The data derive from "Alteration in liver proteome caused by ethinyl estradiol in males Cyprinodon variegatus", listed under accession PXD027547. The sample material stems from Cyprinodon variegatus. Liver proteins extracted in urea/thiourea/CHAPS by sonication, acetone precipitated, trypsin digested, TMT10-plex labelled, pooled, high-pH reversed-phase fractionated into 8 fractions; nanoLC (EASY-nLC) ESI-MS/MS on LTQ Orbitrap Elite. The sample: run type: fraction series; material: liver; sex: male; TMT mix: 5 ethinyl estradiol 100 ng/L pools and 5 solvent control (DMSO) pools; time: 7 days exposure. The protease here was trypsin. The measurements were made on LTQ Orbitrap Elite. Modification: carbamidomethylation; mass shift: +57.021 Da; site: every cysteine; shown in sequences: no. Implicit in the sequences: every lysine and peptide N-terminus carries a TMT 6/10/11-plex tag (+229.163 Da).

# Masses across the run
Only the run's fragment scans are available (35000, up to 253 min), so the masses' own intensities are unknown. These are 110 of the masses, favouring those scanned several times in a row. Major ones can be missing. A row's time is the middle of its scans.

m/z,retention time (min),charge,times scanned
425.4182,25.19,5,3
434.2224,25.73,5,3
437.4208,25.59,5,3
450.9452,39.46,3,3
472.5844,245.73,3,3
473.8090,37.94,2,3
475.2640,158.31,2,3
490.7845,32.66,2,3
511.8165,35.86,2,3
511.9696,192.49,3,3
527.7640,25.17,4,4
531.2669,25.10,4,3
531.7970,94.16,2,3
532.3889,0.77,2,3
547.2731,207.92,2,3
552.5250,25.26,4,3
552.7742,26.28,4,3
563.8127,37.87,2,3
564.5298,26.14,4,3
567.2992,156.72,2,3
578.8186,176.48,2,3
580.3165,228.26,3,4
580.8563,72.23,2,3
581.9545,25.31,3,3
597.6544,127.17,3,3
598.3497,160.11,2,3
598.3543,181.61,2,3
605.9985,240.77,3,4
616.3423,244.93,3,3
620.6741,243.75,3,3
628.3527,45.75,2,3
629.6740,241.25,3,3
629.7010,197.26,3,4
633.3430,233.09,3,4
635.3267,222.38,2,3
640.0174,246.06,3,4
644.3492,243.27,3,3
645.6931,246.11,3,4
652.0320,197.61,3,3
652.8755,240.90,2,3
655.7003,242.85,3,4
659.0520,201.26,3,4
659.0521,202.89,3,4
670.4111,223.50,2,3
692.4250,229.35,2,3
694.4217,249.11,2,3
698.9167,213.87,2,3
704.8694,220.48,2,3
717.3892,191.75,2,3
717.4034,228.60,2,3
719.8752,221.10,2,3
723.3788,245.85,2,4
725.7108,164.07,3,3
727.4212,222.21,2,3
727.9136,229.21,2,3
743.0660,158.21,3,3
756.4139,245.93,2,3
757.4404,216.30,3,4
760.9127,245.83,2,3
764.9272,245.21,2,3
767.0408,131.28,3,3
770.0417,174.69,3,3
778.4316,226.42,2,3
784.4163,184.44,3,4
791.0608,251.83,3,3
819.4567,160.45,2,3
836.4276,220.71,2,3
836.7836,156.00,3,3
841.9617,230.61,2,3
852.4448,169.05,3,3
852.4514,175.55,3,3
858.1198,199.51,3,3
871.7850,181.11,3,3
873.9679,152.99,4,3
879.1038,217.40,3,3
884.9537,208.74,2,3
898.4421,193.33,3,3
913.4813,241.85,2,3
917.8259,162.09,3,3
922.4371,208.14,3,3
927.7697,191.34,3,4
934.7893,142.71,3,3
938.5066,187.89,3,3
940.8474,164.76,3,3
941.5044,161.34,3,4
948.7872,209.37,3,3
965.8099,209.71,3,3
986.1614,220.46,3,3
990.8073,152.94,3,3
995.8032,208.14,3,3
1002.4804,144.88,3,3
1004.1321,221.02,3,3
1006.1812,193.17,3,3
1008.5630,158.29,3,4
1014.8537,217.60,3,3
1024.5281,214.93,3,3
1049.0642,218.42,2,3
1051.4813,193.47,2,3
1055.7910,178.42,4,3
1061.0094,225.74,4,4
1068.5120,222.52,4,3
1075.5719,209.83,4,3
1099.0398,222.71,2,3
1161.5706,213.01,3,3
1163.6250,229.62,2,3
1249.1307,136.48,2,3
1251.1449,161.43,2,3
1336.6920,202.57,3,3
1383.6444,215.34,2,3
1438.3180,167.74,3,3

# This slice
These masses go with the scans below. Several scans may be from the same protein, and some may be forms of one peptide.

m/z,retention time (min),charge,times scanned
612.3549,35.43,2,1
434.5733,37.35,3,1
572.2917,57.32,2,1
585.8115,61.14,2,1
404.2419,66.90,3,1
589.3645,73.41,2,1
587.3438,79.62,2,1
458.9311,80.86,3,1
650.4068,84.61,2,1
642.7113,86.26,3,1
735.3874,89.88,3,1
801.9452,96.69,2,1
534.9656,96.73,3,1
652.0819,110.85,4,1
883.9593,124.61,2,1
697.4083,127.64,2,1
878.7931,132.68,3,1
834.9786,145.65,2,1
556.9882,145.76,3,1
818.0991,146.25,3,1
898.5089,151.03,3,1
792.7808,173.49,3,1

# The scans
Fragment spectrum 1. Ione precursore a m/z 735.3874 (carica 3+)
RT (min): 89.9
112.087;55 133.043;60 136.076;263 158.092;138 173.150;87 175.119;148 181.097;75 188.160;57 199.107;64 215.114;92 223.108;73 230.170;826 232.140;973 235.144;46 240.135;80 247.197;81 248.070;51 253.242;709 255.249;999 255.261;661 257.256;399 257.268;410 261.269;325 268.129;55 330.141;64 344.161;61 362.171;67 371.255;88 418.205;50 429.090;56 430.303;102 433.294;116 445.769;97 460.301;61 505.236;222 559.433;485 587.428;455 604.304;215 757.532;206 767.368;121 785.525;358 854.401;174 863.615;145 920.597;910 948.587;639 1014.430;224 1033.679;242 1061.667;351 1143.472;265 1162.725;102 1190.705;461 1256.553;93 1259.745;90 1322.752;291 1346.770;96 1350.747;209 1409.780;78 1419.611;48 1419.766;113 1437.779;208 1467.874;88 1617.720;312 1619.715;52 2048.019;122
Annotated peaks:
175.12	y1 +R
232.14	y2 +G
418.21	y4 +AD
505.24	y5 +S
604.30	y6 +V
767.37	y7 +Y
854.40	y8 +S
1014.43	y9 +C
1143.47	y10 +E
1256.55	y11 +I
1419.61	y12 +Y
1617.72	y14 +PT
587.43	b1 +K
785.53	b3 +PT
948.59	b4 +Y
1061.67	b5 +I
1190.71	b6 +E
1350.75	b7 +C
1437.78	b8 +S
158.09	y1-NH3
215.11	y2-NH3
330.14	y3-NH3
1419.77	b8-H2O
559.43	a1
757.53	a3
920.60	a4
1033.68	a5
1162.73	a6
1322.75	a7
1409.78	a8
181.10	int PT-H2O
199.11	int PT
248.07	int CS
344.16	int PTY-H2O
362.17	int PTY
112.09	immonium R-NH3
133.04	immonium C(cam)
136.08	immonium Y
230.17	tag ion
Leading candidate: KPTYIECSYVSADGR (0.99)

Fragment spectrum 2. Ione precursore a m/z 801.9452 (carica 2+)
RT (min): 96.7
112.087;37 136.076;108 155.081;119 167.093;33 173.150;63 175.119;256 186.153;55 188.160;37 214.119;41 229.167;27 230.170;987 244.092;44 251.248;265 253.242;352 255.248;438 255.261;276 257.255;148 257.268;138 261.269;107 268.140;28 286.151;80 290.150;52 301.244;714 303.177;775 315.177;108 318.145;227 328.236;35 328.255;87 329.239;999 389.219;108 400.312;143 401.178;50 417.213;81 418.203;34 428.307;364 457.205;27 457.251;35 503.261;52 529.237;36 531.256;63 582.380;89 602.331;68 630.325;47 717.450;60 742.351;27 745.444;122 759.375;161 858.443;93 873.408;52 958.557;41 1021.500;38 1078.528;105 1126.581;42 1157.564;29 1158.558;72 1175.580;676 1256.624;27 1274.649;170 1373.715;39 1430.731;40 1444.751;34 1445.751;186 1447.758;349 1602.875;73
Annotated peaks:
175.12	y1 +R
303.18	y3 +GA
418.20	y4 +D
759.38	y8
858.44	y9 +V
1021.50	y10 +Y
1078.53	y11 +G
1175.58	y12 +P
1274.65	y13 +V
329.24	b1 +V
428.31	b2 +V
582.38	b4 +PG
745.44	b5 +Y
958.56	b8 +VGG
286.15	y3-NH3
401.18	y4-NH3
529.24	y5-NH3
742.35	y8-NH3
531.26	y11-NH3(2+)
1157.56	y12-H2O
1158.56	y12-NH3
301.24	a1
400.31	a2
717.45	a5
1602.88	prec
155.08	int PG
214.12	int VGG
244.09	int QD
318.15	int PGY
417.21	int VPGY
112.09	immonium R-NH3
136.08	immonium Y
230.17	tag ion
Leading candidate: VVPGYVGGVQDGAR (0.99)

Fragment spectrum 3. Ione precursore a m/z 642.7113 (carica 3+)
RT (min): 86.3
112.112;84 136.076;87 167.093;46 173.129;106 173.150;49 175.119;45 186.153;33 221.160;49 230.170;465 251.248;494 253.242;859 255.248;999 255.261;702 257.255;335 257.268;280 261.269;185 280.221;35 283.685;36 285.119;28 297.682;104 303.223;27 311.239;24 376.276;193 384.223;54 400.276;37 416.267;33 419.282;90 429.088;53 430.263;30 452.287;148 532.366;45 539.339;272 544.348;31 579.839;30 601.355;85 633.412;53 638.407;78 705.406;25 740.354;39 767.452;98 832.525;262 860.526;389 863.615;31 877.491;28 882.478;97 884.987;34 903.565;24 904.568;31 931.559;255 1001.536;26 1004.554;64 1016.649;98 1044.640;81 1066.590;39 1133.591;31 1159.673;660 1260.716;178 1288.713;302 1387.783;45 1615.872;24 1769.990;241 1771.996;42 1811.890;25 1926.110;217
Annotated peaks:
376.28	y1 +K
539.34	y2 +Y
638.41	y3 +V
767.45	y4 +E
882.48	y5 +D
1066.59	y7 +AL
860.53	b4
931.56	b5 +A
1044.64	b6 +L
1159.67	b7 +D
1288.71	b8 +E
1387.78	b9 +V
832.53	a4
903.57	a5
1016.65	a6
1260.72	a8
1926.11	prec
136.08	immonium Y
230.17	tag ion
Leading candidate: KSGEALDEVYK (0.99)

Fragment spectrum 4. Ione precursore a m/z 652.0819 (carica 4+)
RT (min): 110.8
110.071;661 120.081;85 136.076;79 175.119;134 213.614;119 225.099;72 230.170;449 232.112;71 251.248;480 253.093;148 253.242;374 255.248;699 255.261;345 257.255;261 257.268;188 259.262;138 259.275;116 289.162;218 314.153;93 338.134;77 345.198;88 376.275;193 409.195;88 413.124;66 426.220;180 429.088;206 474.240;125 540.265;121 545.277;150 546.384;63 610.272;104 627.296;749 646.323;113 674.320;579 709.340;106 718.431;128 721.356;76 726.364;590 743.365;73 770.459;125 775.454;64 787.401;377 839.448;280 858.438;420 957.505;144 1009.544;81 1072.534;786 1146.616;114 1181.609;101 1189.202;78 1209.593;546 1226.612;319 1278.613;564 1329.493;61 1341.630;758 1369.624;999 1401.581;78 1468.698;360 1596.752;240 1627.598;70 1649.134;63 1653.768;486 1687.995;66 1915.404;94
Annotated peaks:
175.12	y1 +R
289.16	y3 +GG
426.22	y4 +H
213.61	y4(2+)
540.27	y5 +N
627.30	y6 +S
314.15	y6(2+)
726.36	y7 +V
839.45	y8 +I
1009.54	y10 +GI
474.24	b2 +ED
545.28	b3 +A
674.32	b4 +E
787.40	b5 +L
858.44	b6 +A
957.51	b7 +V
1072.53	b8 +D
1209.59	b9 +H
1369.62	b10 +C
1468.70	b11 +V
1596.75	b12 +Q
1653.77	b13 +G
409.20	y4-NH3
610.27	y6-NH3
709.34	y7-NH3
646.32	a4
1341.63	a10
225.10	int DH-CO
253.09	int DH
413.12	int DHC
110.07	immonium H
230.17	tag ion
Leading candidate: EDAELAVDHCVQGIIVSNHGGR (0.98)

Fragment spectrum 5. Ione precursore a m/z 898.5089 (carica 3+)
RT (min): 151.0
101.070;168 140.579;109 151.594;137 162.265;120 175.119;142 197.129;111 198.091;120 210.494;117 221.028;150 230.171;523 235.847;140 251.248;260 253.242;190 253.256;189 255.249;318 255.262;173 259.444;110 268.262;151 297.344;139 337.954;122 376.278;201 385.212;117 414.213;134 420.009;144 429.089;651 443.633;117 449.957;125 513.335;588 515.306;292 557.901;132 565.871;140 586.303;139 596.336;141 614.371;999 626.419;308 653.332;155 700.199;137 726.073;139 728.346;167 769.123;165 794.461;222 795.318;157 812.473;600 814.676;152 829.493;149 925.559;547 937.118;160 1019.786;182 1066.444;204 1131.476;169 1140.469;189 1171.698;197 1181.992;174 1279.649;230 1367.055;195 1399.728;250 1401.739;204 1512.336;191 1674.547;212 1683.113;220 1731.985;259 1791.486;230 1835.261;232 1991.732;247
Annotated peaks:
376.28	y1 +K
513.34	y2 +H
626.42	y3 +L
515.31	b3 +VEG
614.37	b4 +V
812.47	b6 +PT
925.56	b7 +I
794.46	b6-H2O
230.17	tag ion
Leading candidate: VEGVPTIIALGTDTNEEVLHK (0.90)

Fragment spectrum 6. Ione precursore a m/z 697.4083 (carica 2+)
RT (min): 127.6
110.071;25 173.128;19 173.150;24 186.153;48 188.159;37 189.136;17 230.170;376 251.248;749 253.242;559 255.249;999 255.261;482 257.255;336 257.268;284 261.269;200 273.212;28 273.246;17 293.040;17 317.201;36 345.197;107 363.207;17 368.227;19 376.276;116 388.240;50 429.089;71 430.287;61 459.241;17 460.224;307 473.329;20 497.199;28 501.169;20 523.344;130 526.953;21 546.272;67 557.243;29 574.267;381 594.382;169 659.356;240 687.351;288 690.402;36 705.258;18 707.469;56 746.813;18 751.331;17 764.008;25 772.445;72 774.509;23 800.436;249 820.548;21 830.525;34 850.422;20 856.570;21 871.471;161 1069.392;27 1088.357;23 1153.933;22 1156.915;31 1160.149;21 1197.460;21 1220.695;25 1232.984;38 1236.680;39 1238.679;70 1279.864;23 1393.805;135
Annotated peaks:
376.28	y1 +K
523.34	y2 +F
594.38	y3 +A
707.47	y4 +L
820.55	y5 +L
345.20	b1 +D
460.22	b2 +D
574.27	b3 +N
687.35	b4 +L
800.44	b5 +L
871.47	b6 +A
557.24	b3-NH3
317.20	a1
546.27	a3
659.36	a4
772.45	a5
1393.81	prec
230.17	tag ion
Leading candidate: DDNLLAFK (0.99)

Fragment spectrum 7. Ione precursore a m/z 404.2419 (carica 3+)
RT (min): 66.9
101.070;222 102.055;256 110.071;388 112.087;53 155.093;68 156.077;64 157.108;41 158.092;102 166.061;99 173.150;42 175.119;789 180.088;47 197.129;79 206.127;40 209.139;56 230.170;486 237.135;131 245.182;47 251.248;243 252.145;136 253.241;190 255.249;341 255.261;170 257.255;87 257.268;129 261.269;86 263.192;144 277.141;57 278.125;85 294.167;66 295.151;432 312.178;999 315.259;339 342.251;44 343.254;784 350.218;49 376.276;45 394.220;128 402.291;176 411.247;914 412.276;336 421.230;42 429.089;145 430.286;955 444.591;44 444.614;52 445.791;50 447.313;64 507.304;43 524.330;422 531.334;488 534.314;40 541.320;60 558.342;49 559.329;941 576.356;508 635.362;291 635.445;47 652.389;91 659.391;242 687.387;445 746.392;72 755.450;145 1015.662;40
Annotated peaks:
175.12	y1 +R
312.18	y2 +H
411.25	y3 +V
206.13	y3(2+)
524.33	y4 +L
652.39	y5 +Q
343.25	b1 +L
430.29	b2 +S
559.33	b3 +E
687.39	b4 +Q
157.11	y1-H2O
158.09	y1-NH3
294.17	y2-H2O
295.15	y2-NH3
394.22	y3-NH3
507.30	y4-NH3
635.36	y5-NH3
412.28	b2-H2O
541.32	b3-H2O
315.26	a1
402.29	a2
531.33	a3
659.39	a4
209.14	int VH-CO
237.14	int VH
350.22	int LVH
101.07	immonium Q
102.06	immonium E
110.07	immonium H
112.09	immonium R-NH3
230.17	tag ion
Leading candidate: LSEQLVHR (0.99)

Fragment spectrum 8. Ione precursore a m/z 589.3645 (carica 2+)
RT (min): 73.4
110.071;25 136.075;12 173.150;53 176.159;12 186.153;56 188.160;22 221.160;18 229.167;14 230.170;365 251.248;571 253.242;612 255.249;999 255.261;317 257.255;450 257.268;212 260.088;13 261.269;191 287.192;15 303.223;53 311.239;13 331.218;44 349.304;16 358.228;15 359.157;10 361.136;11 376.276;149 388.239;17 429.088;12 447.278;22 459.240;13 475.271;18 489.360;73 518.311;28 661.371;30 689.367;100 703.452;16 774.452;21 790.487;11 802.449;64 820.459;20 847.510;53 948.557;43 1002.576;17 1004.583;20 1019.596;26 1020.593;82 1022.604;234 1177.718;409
Annotated peaks:
376.28	y1 +K
489.36	y2 +L
703.45	y4 +DV
790.49	y5 +S
847.51	y6 +G
331.22	b1 +T
388.24	b2 +G
475.27	b3 +S
689.37	b5 +DV
802.45	b6 +L
303.22	a1
447.28	a3
661.37	a5
774.45	a6
1177.72	prec
230.17	tag ion
Leading candidate: TGSDVLK (0.60)

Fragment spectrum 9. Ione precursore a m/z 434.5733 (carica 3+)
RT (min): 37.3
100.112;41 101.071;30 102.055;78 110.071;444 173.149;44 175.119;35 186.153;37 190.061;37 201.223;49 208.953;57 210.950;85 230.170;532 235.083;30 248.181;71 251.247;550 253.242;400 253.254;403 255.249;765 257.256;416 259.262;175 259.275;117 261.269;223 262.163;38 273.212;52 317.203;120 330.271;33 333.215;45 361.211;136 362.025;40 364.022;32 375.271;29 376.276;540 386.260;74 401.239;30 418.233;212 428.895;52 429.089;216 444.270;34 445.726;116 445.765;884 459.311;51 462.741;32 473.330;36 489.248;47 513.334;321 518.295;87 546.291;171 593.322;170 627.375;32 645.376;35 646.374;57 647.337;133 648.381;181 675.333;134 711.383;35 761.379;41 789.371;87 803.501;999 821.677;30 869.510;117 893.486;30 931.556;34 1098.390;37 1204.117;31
Annotated peaks:
376.28	y1 +K
513.33	y2 +H
627.38	y3 +N
361.21	b1 +M
418.23	b2 +G
546.29	b3 +Q
675.33	b4 +E
789.37	b5 +N
462.74	y6-NH3(2+)
333.22	a1
518.30	a3
647.34	a4
761.38	a5
428.90	prec-NH3(3+)
101.07	immonium Q
102.06	immonium E
110.07	immonium H
230.17	tag ion
Leading candidate: MGQENHK (0.99)

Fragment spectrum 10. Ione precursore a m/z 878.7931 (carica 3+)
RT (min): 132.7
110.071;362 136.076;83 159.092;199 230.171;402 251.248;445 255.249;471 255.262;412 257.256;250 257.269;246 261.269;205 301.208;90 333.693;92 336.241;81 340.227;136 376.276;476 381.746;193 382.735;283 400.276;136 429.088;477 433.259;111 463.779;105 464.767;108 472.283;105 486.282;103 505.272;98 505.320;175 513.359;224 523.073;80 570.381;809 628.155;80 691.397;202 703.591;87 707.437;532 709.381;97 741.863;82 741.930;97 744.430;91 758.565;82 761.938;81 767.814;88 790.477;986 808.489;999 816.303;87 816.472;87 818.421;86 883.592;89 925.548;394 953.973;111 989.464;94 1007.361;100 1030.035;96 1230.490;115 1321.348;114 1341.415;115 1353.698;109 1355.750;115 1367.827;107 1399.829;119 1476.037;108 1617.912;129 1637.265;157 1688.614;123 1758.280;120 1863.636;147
Annotated peaks:
376.28	y1 +K
505.32	y2 +E
691.40	y3 +W
301.21	b1 +A
400.28	b2 +V
513.36	b3 +I
570.38	b4 +G
707.44	b5 +H
808.49	b6 +T
486.28	b7(2+) +Y
790.48	b6-H2O
110.07	immonium H
136.08	immonium Y
159.09	immonium W
230.17	tag ion
Leading candidate: AVIGHTYMLNQDEELWEK (0.99)

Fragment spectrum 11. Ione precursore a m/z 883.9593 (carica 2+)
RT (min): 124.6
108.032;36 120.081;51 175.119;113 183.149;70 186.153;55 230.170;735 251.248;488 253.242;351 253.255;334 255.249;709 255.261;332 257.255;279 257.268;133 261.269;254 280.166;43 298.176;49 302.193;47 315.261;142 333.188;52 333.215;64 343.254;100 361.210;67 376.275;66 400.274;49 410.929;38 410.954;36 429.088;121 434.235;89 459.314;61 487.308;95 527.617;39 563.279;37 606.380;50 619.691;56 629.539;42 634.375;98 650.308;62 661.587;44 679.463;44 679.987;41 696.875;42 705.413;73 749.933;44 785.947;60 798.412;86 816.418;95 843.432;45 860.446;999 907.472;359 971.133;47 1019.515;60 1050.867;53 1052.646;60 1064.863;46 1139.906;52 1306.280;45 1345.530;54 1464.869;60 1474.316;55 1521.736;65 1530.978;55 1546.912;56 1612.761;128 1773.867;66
Annotated peaks:
175.12	y1 +R
333.19	y3 +GT
434.24	y4 +T
563.28	y5 +E
650.31	y6 +S
860.45	y8 +PL
343.25	b1 +L
400.27	b2 +G
487.31	b3 +S
634.38	b4 +F
705.41	b5 +A
907.47	b7 +SD
315.26	a1
459.31	a3
606.38	a4
280.17	int PLS-H2O
298.18	int PLS
120.08	immonium F
230.17	tag ion
Leading candidate: LGSFASDPLSETGTR (0.99)

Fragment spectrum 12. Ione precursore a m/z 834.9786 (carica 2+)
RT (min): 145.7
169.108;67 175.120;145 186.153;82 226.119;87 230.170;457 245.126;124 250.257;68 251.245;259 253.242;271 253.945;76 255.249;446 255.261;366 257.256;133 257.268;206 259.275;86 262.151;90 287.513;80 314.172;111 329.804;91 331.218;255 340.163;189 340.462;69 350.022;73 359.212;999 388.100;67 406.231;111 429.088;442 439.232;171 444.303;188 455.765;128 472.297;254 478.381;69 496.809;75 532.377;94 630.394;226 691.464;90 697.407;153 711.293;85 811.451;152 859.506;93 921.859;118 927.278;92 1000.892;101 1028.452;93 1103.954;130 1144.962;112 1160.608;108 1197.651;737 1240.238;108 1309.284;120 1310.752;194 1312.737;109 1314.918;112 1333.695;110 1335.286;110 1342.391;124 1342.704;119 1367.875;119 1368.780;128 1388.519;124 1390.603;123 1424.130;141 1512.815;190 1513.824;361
Annotated peaks:
175.12	y1 +R
262.15	y2 +S
630.39	y6
1197.65	y11
1310.75	y12 +L
359.21	b1 +E
472.30	b2 +L
697.41	b4 +PQ
811.45	b5 +N
245.13	y2-NH3
331.22	a1
444.30	a2
314.17	int EAL
340.16	int PQN
439.23	int PQNV
230.17	tag ion
Leading candidate: ELPQNVEALLASR (0.99)

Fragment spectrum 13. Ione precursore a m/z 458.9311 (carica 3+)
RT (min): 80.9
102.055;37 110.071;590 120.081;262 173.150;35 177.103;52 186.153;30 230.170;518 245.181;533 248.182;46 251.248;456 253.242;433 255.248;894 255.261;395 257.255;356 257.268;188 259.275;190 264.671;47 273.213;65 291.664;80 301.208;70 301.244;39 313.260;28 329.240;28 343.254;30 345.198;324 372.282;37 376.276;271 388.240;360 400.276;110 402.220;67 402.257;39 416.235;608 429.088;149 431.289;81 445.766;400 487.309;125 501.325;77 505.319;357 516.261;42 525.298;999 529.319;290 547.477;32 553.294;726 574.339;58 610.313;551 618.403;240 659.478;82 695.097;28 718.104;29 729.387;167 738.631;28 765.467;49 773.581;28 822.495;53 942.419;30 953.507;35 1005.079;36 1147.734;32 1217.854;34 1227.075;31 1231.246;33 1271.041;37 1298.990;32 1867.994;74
Annotated peaks:
376.28	y1 +K
505.32	y2 +E
618.40	y3 +L
765.47	y4 +F
822.50	y5 +G
345.20	b1 +D
416.24	b2 +A
553.29	b3 +H
610.31	b4 +G
487.31	y2-H2O
388.24	a2
525.30	a3
102.06	immonium E
110.07	immonium H
120.08	immonium F
230.17	tag ion
Leading candidate: DAHGFLEK (0.99)

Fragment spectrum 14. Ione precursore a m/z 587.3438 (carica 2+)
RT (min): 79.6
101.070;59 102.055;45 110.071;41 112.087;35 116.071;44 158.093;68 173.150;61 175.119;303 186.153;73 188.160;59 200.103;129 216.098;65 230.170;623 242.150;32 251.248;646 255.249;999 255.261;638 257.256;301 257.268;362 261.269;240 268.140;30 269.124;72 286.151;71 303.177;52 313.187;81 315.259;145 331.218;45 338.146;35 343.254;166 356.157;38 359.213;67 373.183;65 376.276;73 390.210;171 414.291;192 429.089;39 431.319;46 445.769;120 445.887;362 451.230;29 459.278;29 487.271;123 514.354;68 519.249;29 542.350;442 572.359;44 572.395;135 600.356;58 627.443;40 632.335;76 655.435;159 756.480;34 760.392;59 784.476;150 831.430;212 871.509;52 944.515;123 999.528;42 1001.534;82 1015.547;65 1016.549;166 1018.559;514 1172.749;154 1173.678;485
Annotated peaks:
175.12	y1 +R
303.18	y2 +Q
390.21	y3 +S
519.25	y4 +E
632.34	y5 +L
760.39	y6 +Q
831.43	y7 +A
343.25	b1 +L
414.29	b2 +A
542.35	b3 +Q
655.44	b4 +L
784.48	b5 +E
871.51	b6 +S
158.09	y1-NH3
286.15	y2-NH3
373.18	y3-NH3
315.26	a1
514.35	a3
627.44	a4
756.48	a5
1173.68	prec
313.19	int AQL
101.07	immonium Q
102.06	immonium E
112.09	immonium R-NH3
230.17	tag ion
Leading candidate: LAQLESQR (0.99)

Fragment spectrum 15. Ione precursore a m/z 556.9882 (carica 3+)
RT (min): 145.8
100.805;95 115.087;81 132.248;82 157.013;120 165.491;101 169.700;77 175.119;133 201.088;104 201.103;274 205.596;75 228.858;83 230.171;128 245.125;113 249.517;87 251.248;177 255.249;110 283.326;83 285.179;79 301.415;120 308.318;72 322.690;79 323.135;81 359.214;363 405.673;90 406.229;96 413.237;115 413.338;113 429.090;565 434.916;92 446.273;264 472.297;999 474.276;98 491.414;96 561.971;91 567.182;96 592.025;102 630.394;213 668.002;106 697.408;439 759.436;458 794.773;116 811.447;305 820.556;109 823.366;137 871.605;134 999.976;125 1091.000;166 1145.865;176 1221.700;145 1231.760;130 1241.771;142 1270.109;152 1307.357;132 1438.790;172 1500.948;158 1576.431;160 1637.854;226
The same neutral mass as scan 12, at another charge and at about the same time. Shared peaks include that scan's b1, b2, b4, b5, y1 and y6.
Annotated peaks:
175.12	y1 +R
446.27	y4 +LAS
630.39	y6 +AL
759.44	y7 +E
359.21	b1 +E
472.30	b2 +L
697.41	b4 +PQ
811.45	b5 +N
245.13	y2-NH3
413.24	int VEAL
230.17	tag ion
Leading candidate: ELPQNVEALLASR (0.99)

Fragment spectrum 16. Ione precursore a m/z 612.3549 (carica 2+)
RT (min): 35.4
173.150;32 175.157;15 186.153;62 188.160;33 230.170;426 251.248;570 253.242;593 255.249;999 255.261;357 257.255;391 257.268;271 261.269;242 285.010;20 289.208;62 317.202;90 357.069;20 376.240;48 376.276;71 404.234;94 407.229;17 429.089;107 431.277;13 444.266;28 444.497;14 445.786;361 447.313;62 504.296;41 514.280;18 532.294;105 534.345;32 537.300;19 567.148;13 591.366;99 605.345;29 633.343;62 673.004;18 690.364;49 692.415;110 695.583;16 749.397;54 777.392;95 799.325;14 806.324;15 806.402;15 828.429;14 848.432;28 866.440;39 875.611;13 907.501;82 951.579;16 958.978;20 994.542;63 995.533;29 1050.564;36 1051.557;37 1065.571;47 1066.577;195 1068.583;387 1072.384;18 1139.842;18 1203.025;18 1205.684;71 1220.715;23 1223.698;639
Annotated peaks:
376.28	y1 +K
447.31	y2 +A
534.35	y3 +S
591.37	y4 +G
692.42	y5 +T
907.50	y7 +SQ
317.20	b1 +S
404.23	b2 +S
532.29	b3 +Q
633.34	b4 +T
690.36	b5 +G
777.39	b6 +S
848.43	b7 +A
514.28	b3-H2O
289.21	a1
376.24	a2
504.30	a3
605.35	a4
749.40	a6
1223.70	prec
230.17	tag ion
Leading candidate: SSQTGSAK (0.99)

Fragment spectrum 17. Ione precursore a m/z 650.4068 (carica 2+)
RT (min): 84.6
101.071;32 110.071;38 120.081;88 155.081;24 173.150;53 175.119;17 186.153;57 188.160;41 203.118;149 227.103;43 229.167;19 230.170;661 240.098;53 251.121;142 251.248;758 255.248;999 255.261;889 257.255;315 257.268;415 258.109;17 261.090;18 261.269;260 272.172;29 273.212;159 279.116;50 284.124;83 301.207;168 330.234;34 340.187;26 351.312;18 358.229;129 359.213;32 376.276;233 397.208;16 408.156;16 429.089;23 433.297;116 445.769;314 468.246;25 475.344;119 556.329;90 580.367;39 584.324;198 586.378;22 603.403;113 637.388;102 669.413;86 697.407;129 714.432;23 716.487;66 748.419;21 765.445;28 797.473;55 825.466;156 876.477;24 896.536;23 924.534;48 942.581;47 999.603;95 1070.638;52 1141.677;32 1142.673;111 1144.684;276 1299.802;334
Annotated peaks:
376.28	y1 +K
475.34	y2 +V
603.40	y3 +Q
716.49	y4 +L
942.58	y6 +PE
999.60	y7 +G
301.21	b1 +A
358.23	b2 +G
584.32	b4 +PE
697.41	b5 +L
825.47	b6 +Q
924.53	b7 +V
586.38	y3-NH3
273.21	a1
330.23	a2
556.33	a4
669.41	a5
797.47	a6
896.54	a7
1299.80	prec
101.07	immonium Q
230.17	tag ion
Leading candidate: AGPELQVK (0.99)

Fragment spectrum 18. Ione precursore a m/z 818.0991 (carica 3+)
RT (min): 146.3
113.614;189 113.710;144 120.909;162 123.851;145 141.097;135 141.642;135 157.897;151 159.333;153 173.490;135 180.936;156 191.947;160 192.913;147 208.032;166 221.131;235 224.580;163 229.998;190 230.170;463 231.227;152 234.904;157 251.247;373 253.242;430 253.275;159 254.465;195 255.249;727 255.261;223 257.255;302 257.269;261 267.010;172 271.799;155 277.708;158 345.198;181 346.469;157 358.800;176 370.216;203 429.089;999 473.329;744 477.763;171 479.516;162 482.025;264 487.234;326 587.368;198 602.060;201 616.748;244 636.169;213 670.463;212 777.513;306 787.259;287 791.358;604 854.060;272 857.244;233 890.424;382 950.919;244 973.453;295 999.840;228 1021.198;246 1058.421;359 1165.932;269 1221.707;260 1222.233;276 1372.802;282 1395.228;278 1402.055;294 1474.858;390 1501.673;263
Annotated peaks:
473.33	y2 +PK
587.37	y3 +N
345.20	b1 +D
791.36	b5
890.42	b6 +V
973.45	b7-H2O
230.17	tag ion
Leading candidate: DGQTCVTLLDQELYNPK (0.90)

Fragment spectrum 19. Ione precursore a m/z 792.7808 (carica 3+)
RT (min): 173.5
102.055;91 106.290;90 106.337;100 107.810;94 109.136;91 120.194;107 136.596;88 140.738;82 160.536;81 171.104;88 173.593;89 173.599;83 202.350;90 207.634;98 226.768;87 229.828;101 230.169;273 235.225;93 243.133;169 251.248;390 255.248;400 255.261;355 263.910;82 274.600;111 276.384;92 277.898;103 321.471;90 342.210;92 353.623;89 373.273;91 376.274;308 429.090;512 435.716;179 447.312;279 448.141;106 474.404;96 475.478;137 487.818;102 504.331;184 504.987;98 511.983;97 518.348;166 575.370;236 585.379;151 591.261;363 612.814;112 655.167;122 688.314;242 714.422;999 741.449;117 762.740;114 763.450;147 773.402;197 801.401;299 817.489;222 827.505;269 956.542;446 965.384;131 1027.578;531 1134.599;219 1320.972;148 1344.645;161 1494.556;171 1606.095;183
Annotated peaks:
376.27	y1 +K
447.31	y2 +A
518.35	y3 +A
575.37	y4 +G
763.45	y6 +ST
585.38	b3 +ELL
714.42	b4 +E
827.51	b5 +L
956.54	b6 +E
1027.58	b7 +A
102.06	immonium E
230.17	tag ion
Leading candidate: ELLELEALSASVESTGAAK (0.99)

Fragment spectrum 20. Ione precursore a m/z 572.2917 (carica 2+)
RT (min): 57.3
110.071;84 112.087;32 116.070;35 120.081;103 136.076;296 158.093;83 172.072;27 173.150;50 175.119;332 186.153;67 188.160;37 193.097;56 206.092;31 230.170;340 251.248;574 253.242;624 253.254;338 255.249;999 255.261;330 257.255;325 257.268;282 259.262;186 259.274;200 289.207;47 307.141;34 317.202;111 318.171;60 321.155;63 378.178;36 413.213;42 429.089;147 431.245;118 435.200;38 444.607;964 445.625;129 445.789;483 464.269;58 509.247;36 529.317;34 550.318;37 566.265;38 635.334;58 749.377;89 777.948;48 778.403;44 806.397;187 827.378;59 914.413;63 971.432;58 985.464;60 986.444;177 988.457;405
Annotated peaks:
175.12	y1 +R
509.25	y5
566.27	y6 +G
827.38	y8 +NF
317.20	b1 +S
431.25	b2 +N
635.33	b4 +FG
749.38	b6 +GG
806.40	b7 +G
158.09	y1-NH3
321.16	y2-NH3
378.18	y3-NH3
435.20	y4-NH3
289.21	a1
550.32	a3
778.40	a7
112.09	immonium R-NH3
120.08	immonium F
136.08	immonium Y
230.17	tag ion
Leading candidate: SNFGGGGYR (0.99)

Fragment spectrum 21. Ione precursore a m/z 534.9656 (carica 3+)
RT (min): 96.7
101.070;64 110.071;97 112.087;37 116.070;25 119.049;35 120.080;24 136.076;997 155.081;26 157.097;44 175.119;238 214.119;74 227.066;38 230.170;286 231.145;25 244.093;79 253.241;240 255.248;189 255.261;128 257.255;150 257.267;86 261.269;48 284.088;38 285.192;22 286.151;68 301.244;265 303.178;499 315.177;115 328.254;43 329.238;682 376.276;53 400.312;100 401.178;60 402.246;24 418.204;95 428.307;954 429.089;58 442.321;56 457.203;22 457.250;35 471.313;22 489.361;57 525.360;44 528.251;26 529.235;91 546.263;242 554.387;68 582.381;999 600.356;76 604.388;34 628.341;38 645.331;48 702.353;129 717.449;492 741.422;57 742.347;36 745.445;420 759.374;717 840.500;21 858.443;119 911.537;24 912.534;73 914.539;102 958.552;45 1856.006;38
Same neutral mass as scan 2, in a different charge state and at about the same time. Recurring here: that scan's b4, b5, b8, y1, y3, y4, y8 and y9.
Annotated peaks:
175.12	y1 +R
303.18	y3 +GA
418.20	y4 +D
546.26	y5 +Q
645.33	y6 +V
702.35	y7 +G
759.37	y8 +G
858.44	y9 +V
329.24	b1 +V
428.31	b2 +V
525.36	b3 +P
582.38	b4 +G
745.45	b5 +Y
958.55	b8 +VGG
286.15	y3-NH3
401.18	y4-NH3
528.25	y5-H2O
529.24	y5-NH3
742.35	y8-NH3
301.24	a1
400.31	a2
554.39	a4
717.45	a5
155.08	int PG
157.10	int VG
214.12	int VGG
244.09	int QD
101.07	immonium Q
112.09	immonium R-NH3
136.08	immonium Y
230.17	tag ion
Leading candidate: VVPGYVGGVQDGAR (0.99)

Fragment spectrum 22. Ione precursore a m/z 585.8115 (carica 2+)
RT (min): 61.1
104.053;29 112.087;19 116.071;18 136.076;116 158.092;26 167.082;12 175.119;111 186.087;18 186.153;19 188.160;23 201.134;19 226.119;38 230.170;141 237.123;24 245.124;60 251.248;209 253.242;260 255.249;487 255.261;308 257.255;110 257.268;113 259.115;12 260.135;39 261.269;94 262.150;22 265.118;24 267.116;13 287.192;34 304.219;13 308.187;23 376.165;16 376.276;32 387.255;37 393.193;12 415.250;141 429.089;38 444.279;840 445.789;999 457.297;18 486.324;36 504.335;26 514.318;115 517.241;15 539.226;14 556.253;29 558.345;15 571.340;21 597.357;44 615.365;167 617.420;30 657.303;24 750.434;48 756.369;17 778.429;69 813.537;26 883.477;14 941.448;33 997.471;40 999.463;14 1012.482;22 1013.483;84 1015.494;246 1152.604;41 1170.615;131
Annotated peaks:
175.12	y1 +R
262.15	y2 +S
393.19	y3 +M
556.25	y4 +Y
657.30	y5 +T
756.37	y6 +V
287.19	b1 +G
415.25	b2 +Q
514.32	b3 +V
615.37	b4 +T
778.43	b5 +Y
158.09	y1-NH3
245.12	y2-NH3
376.17	y3-NH3
539.23	y4-NH3
597.36	b4-H2O
387.26	a2
486.32	a3
750.43	a5
1170.62	prec
104.05	immonium M
112.09	immonium R-NH3
136.08	immonium Y
230.17	tag ion
Leading candidate: GQVTYMSR (0.99)

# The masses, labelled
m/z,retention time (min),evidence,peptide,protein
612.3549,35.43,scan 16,SSQTGSAK,ATP-dependent RNA helicase (A0A3Q2EGR0)
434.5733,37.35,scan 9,MGQENHK,Collagen alpha-2(VI) chain (A0A3Q2EA41)
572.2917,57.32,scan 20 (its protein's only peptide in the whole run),SNFGGGGYR,RNA helicase (A0A3Q2FXR2) (rests on one peptide)
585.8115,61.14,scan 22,GQVTYMSR,"Carotenoid-cleaving dioxygenase, mitochondrial (A0A3Q2DIA0)"
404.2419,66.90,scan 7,LSEQLVHR,(S)-2-hydroxy-acid oxidase (A0A3Q2FQI3)
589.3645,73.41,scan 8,TGSDVLK (uncertain),"(S)-2-hydroxy-acid oxidase (A0A3Q2FQI3), if the peptide is right"
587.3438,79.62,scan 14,LAQLESQR,Major vault protein (A0A3Q2D114)
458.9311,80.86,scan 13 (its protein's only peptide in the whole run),DAHGFLEK,"Cytochrome P450, family 7, subfamily B, polypeptide 1 (A0A3Q2DRL7) (rests on one peptide)"
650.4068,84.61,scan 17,AGPELQVK,Major vault protein (A0A3Q2D114)
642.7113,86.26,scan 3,KSGEALDEVYK,"Carotenoid-cleaving dioxygenase, mitochondrial (A0A3Q2DIA0)"
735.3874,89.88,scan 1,KPTYIECSYVSADGR,7-dehydrocholesterol reductase (A0A3Q2CTS2)
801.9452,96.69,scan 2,VVPGYVGGVQDGAR,7-dehydrocholesterol reductase (A0A3Q2CTS2)
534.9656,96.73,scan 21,VVPGYVGGVQDGAR,7-dehydrocholesterol reductase (A0A3Q2CTS2)
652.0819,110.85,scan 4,EDAELAVDHCVQGIIVSNHGGR,(S)-2-hydroxy-acid oxidase (A0A3Q2FQI3)
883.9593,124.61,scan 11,LGSFASDPLSETGTR,Collagen alpha-2(VI) chain (A0A3Q2EA41)
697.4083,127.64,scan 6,DDNLLAFK,(S)-2-hydroxy-acid oxidase (A0A3Q2FQI3)
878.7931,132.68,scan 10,AVIGHTYMLNQDEELWEK,Major vault protein (A0A3Q2D114)
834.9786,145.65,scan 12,ELPQNVEALLASR,Major vault protein (A0A3Q2D114)
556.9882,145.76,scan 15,ELPQNVEALLASR,Major vault protein (A0A3Q2D114)
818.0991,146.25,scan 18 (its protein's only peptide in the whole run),DGQTCVTLLDQELYNPK,EGF-like domain-containing protein (A0A3Q2C7P6) (rests on one peptide)
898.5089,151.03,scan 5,VEGVPTIIALGTDTNEEVLHK,Collagen alpha-2(VI) chain (A0A3Q2EA41)
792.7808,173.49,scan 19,ELLELEALSASVESTGAAK,Major vault protein (A0A3Q2D114)

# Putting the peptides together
- Scans 1, 2 and 21: 2 peptides of 7-dehydrocholesterol reductase (A0A3Q2CTS2). These scans cover residues 116-129 and 369-383 of its 470 residues.
- Scans 3 and 22: 2 peptides of Carotenoid-cleaving dioxygenase, mitochondrial (A0A3Q2DIA0). These scans cover residues 92-99 and 362-372 of its 551 residues.
- Scans 4, 6 and 7: 3 peptides of (S)-2-hydroxy-acid oxidase (A0A3Q2FQI3). These scans cover residues 50-57, 151-158 and 247-268 of its 370 residues. Scan 8 may belong here too.
- Scans 5, 9 and 11: 3 peptides of Collagen alpha-2(VI) chain (A0A3Q2EA41). These scans cover residues 635-649, 835-841 and 959-979 of its 1011 residues.
- Scans 10, 12, 14, 15, 17 and 19: 5 peptides of Major vault protein (A0A3Q2D114). These scans cover residues 435-465, 727-745, 809-816 and 835-842 of its 881 residues.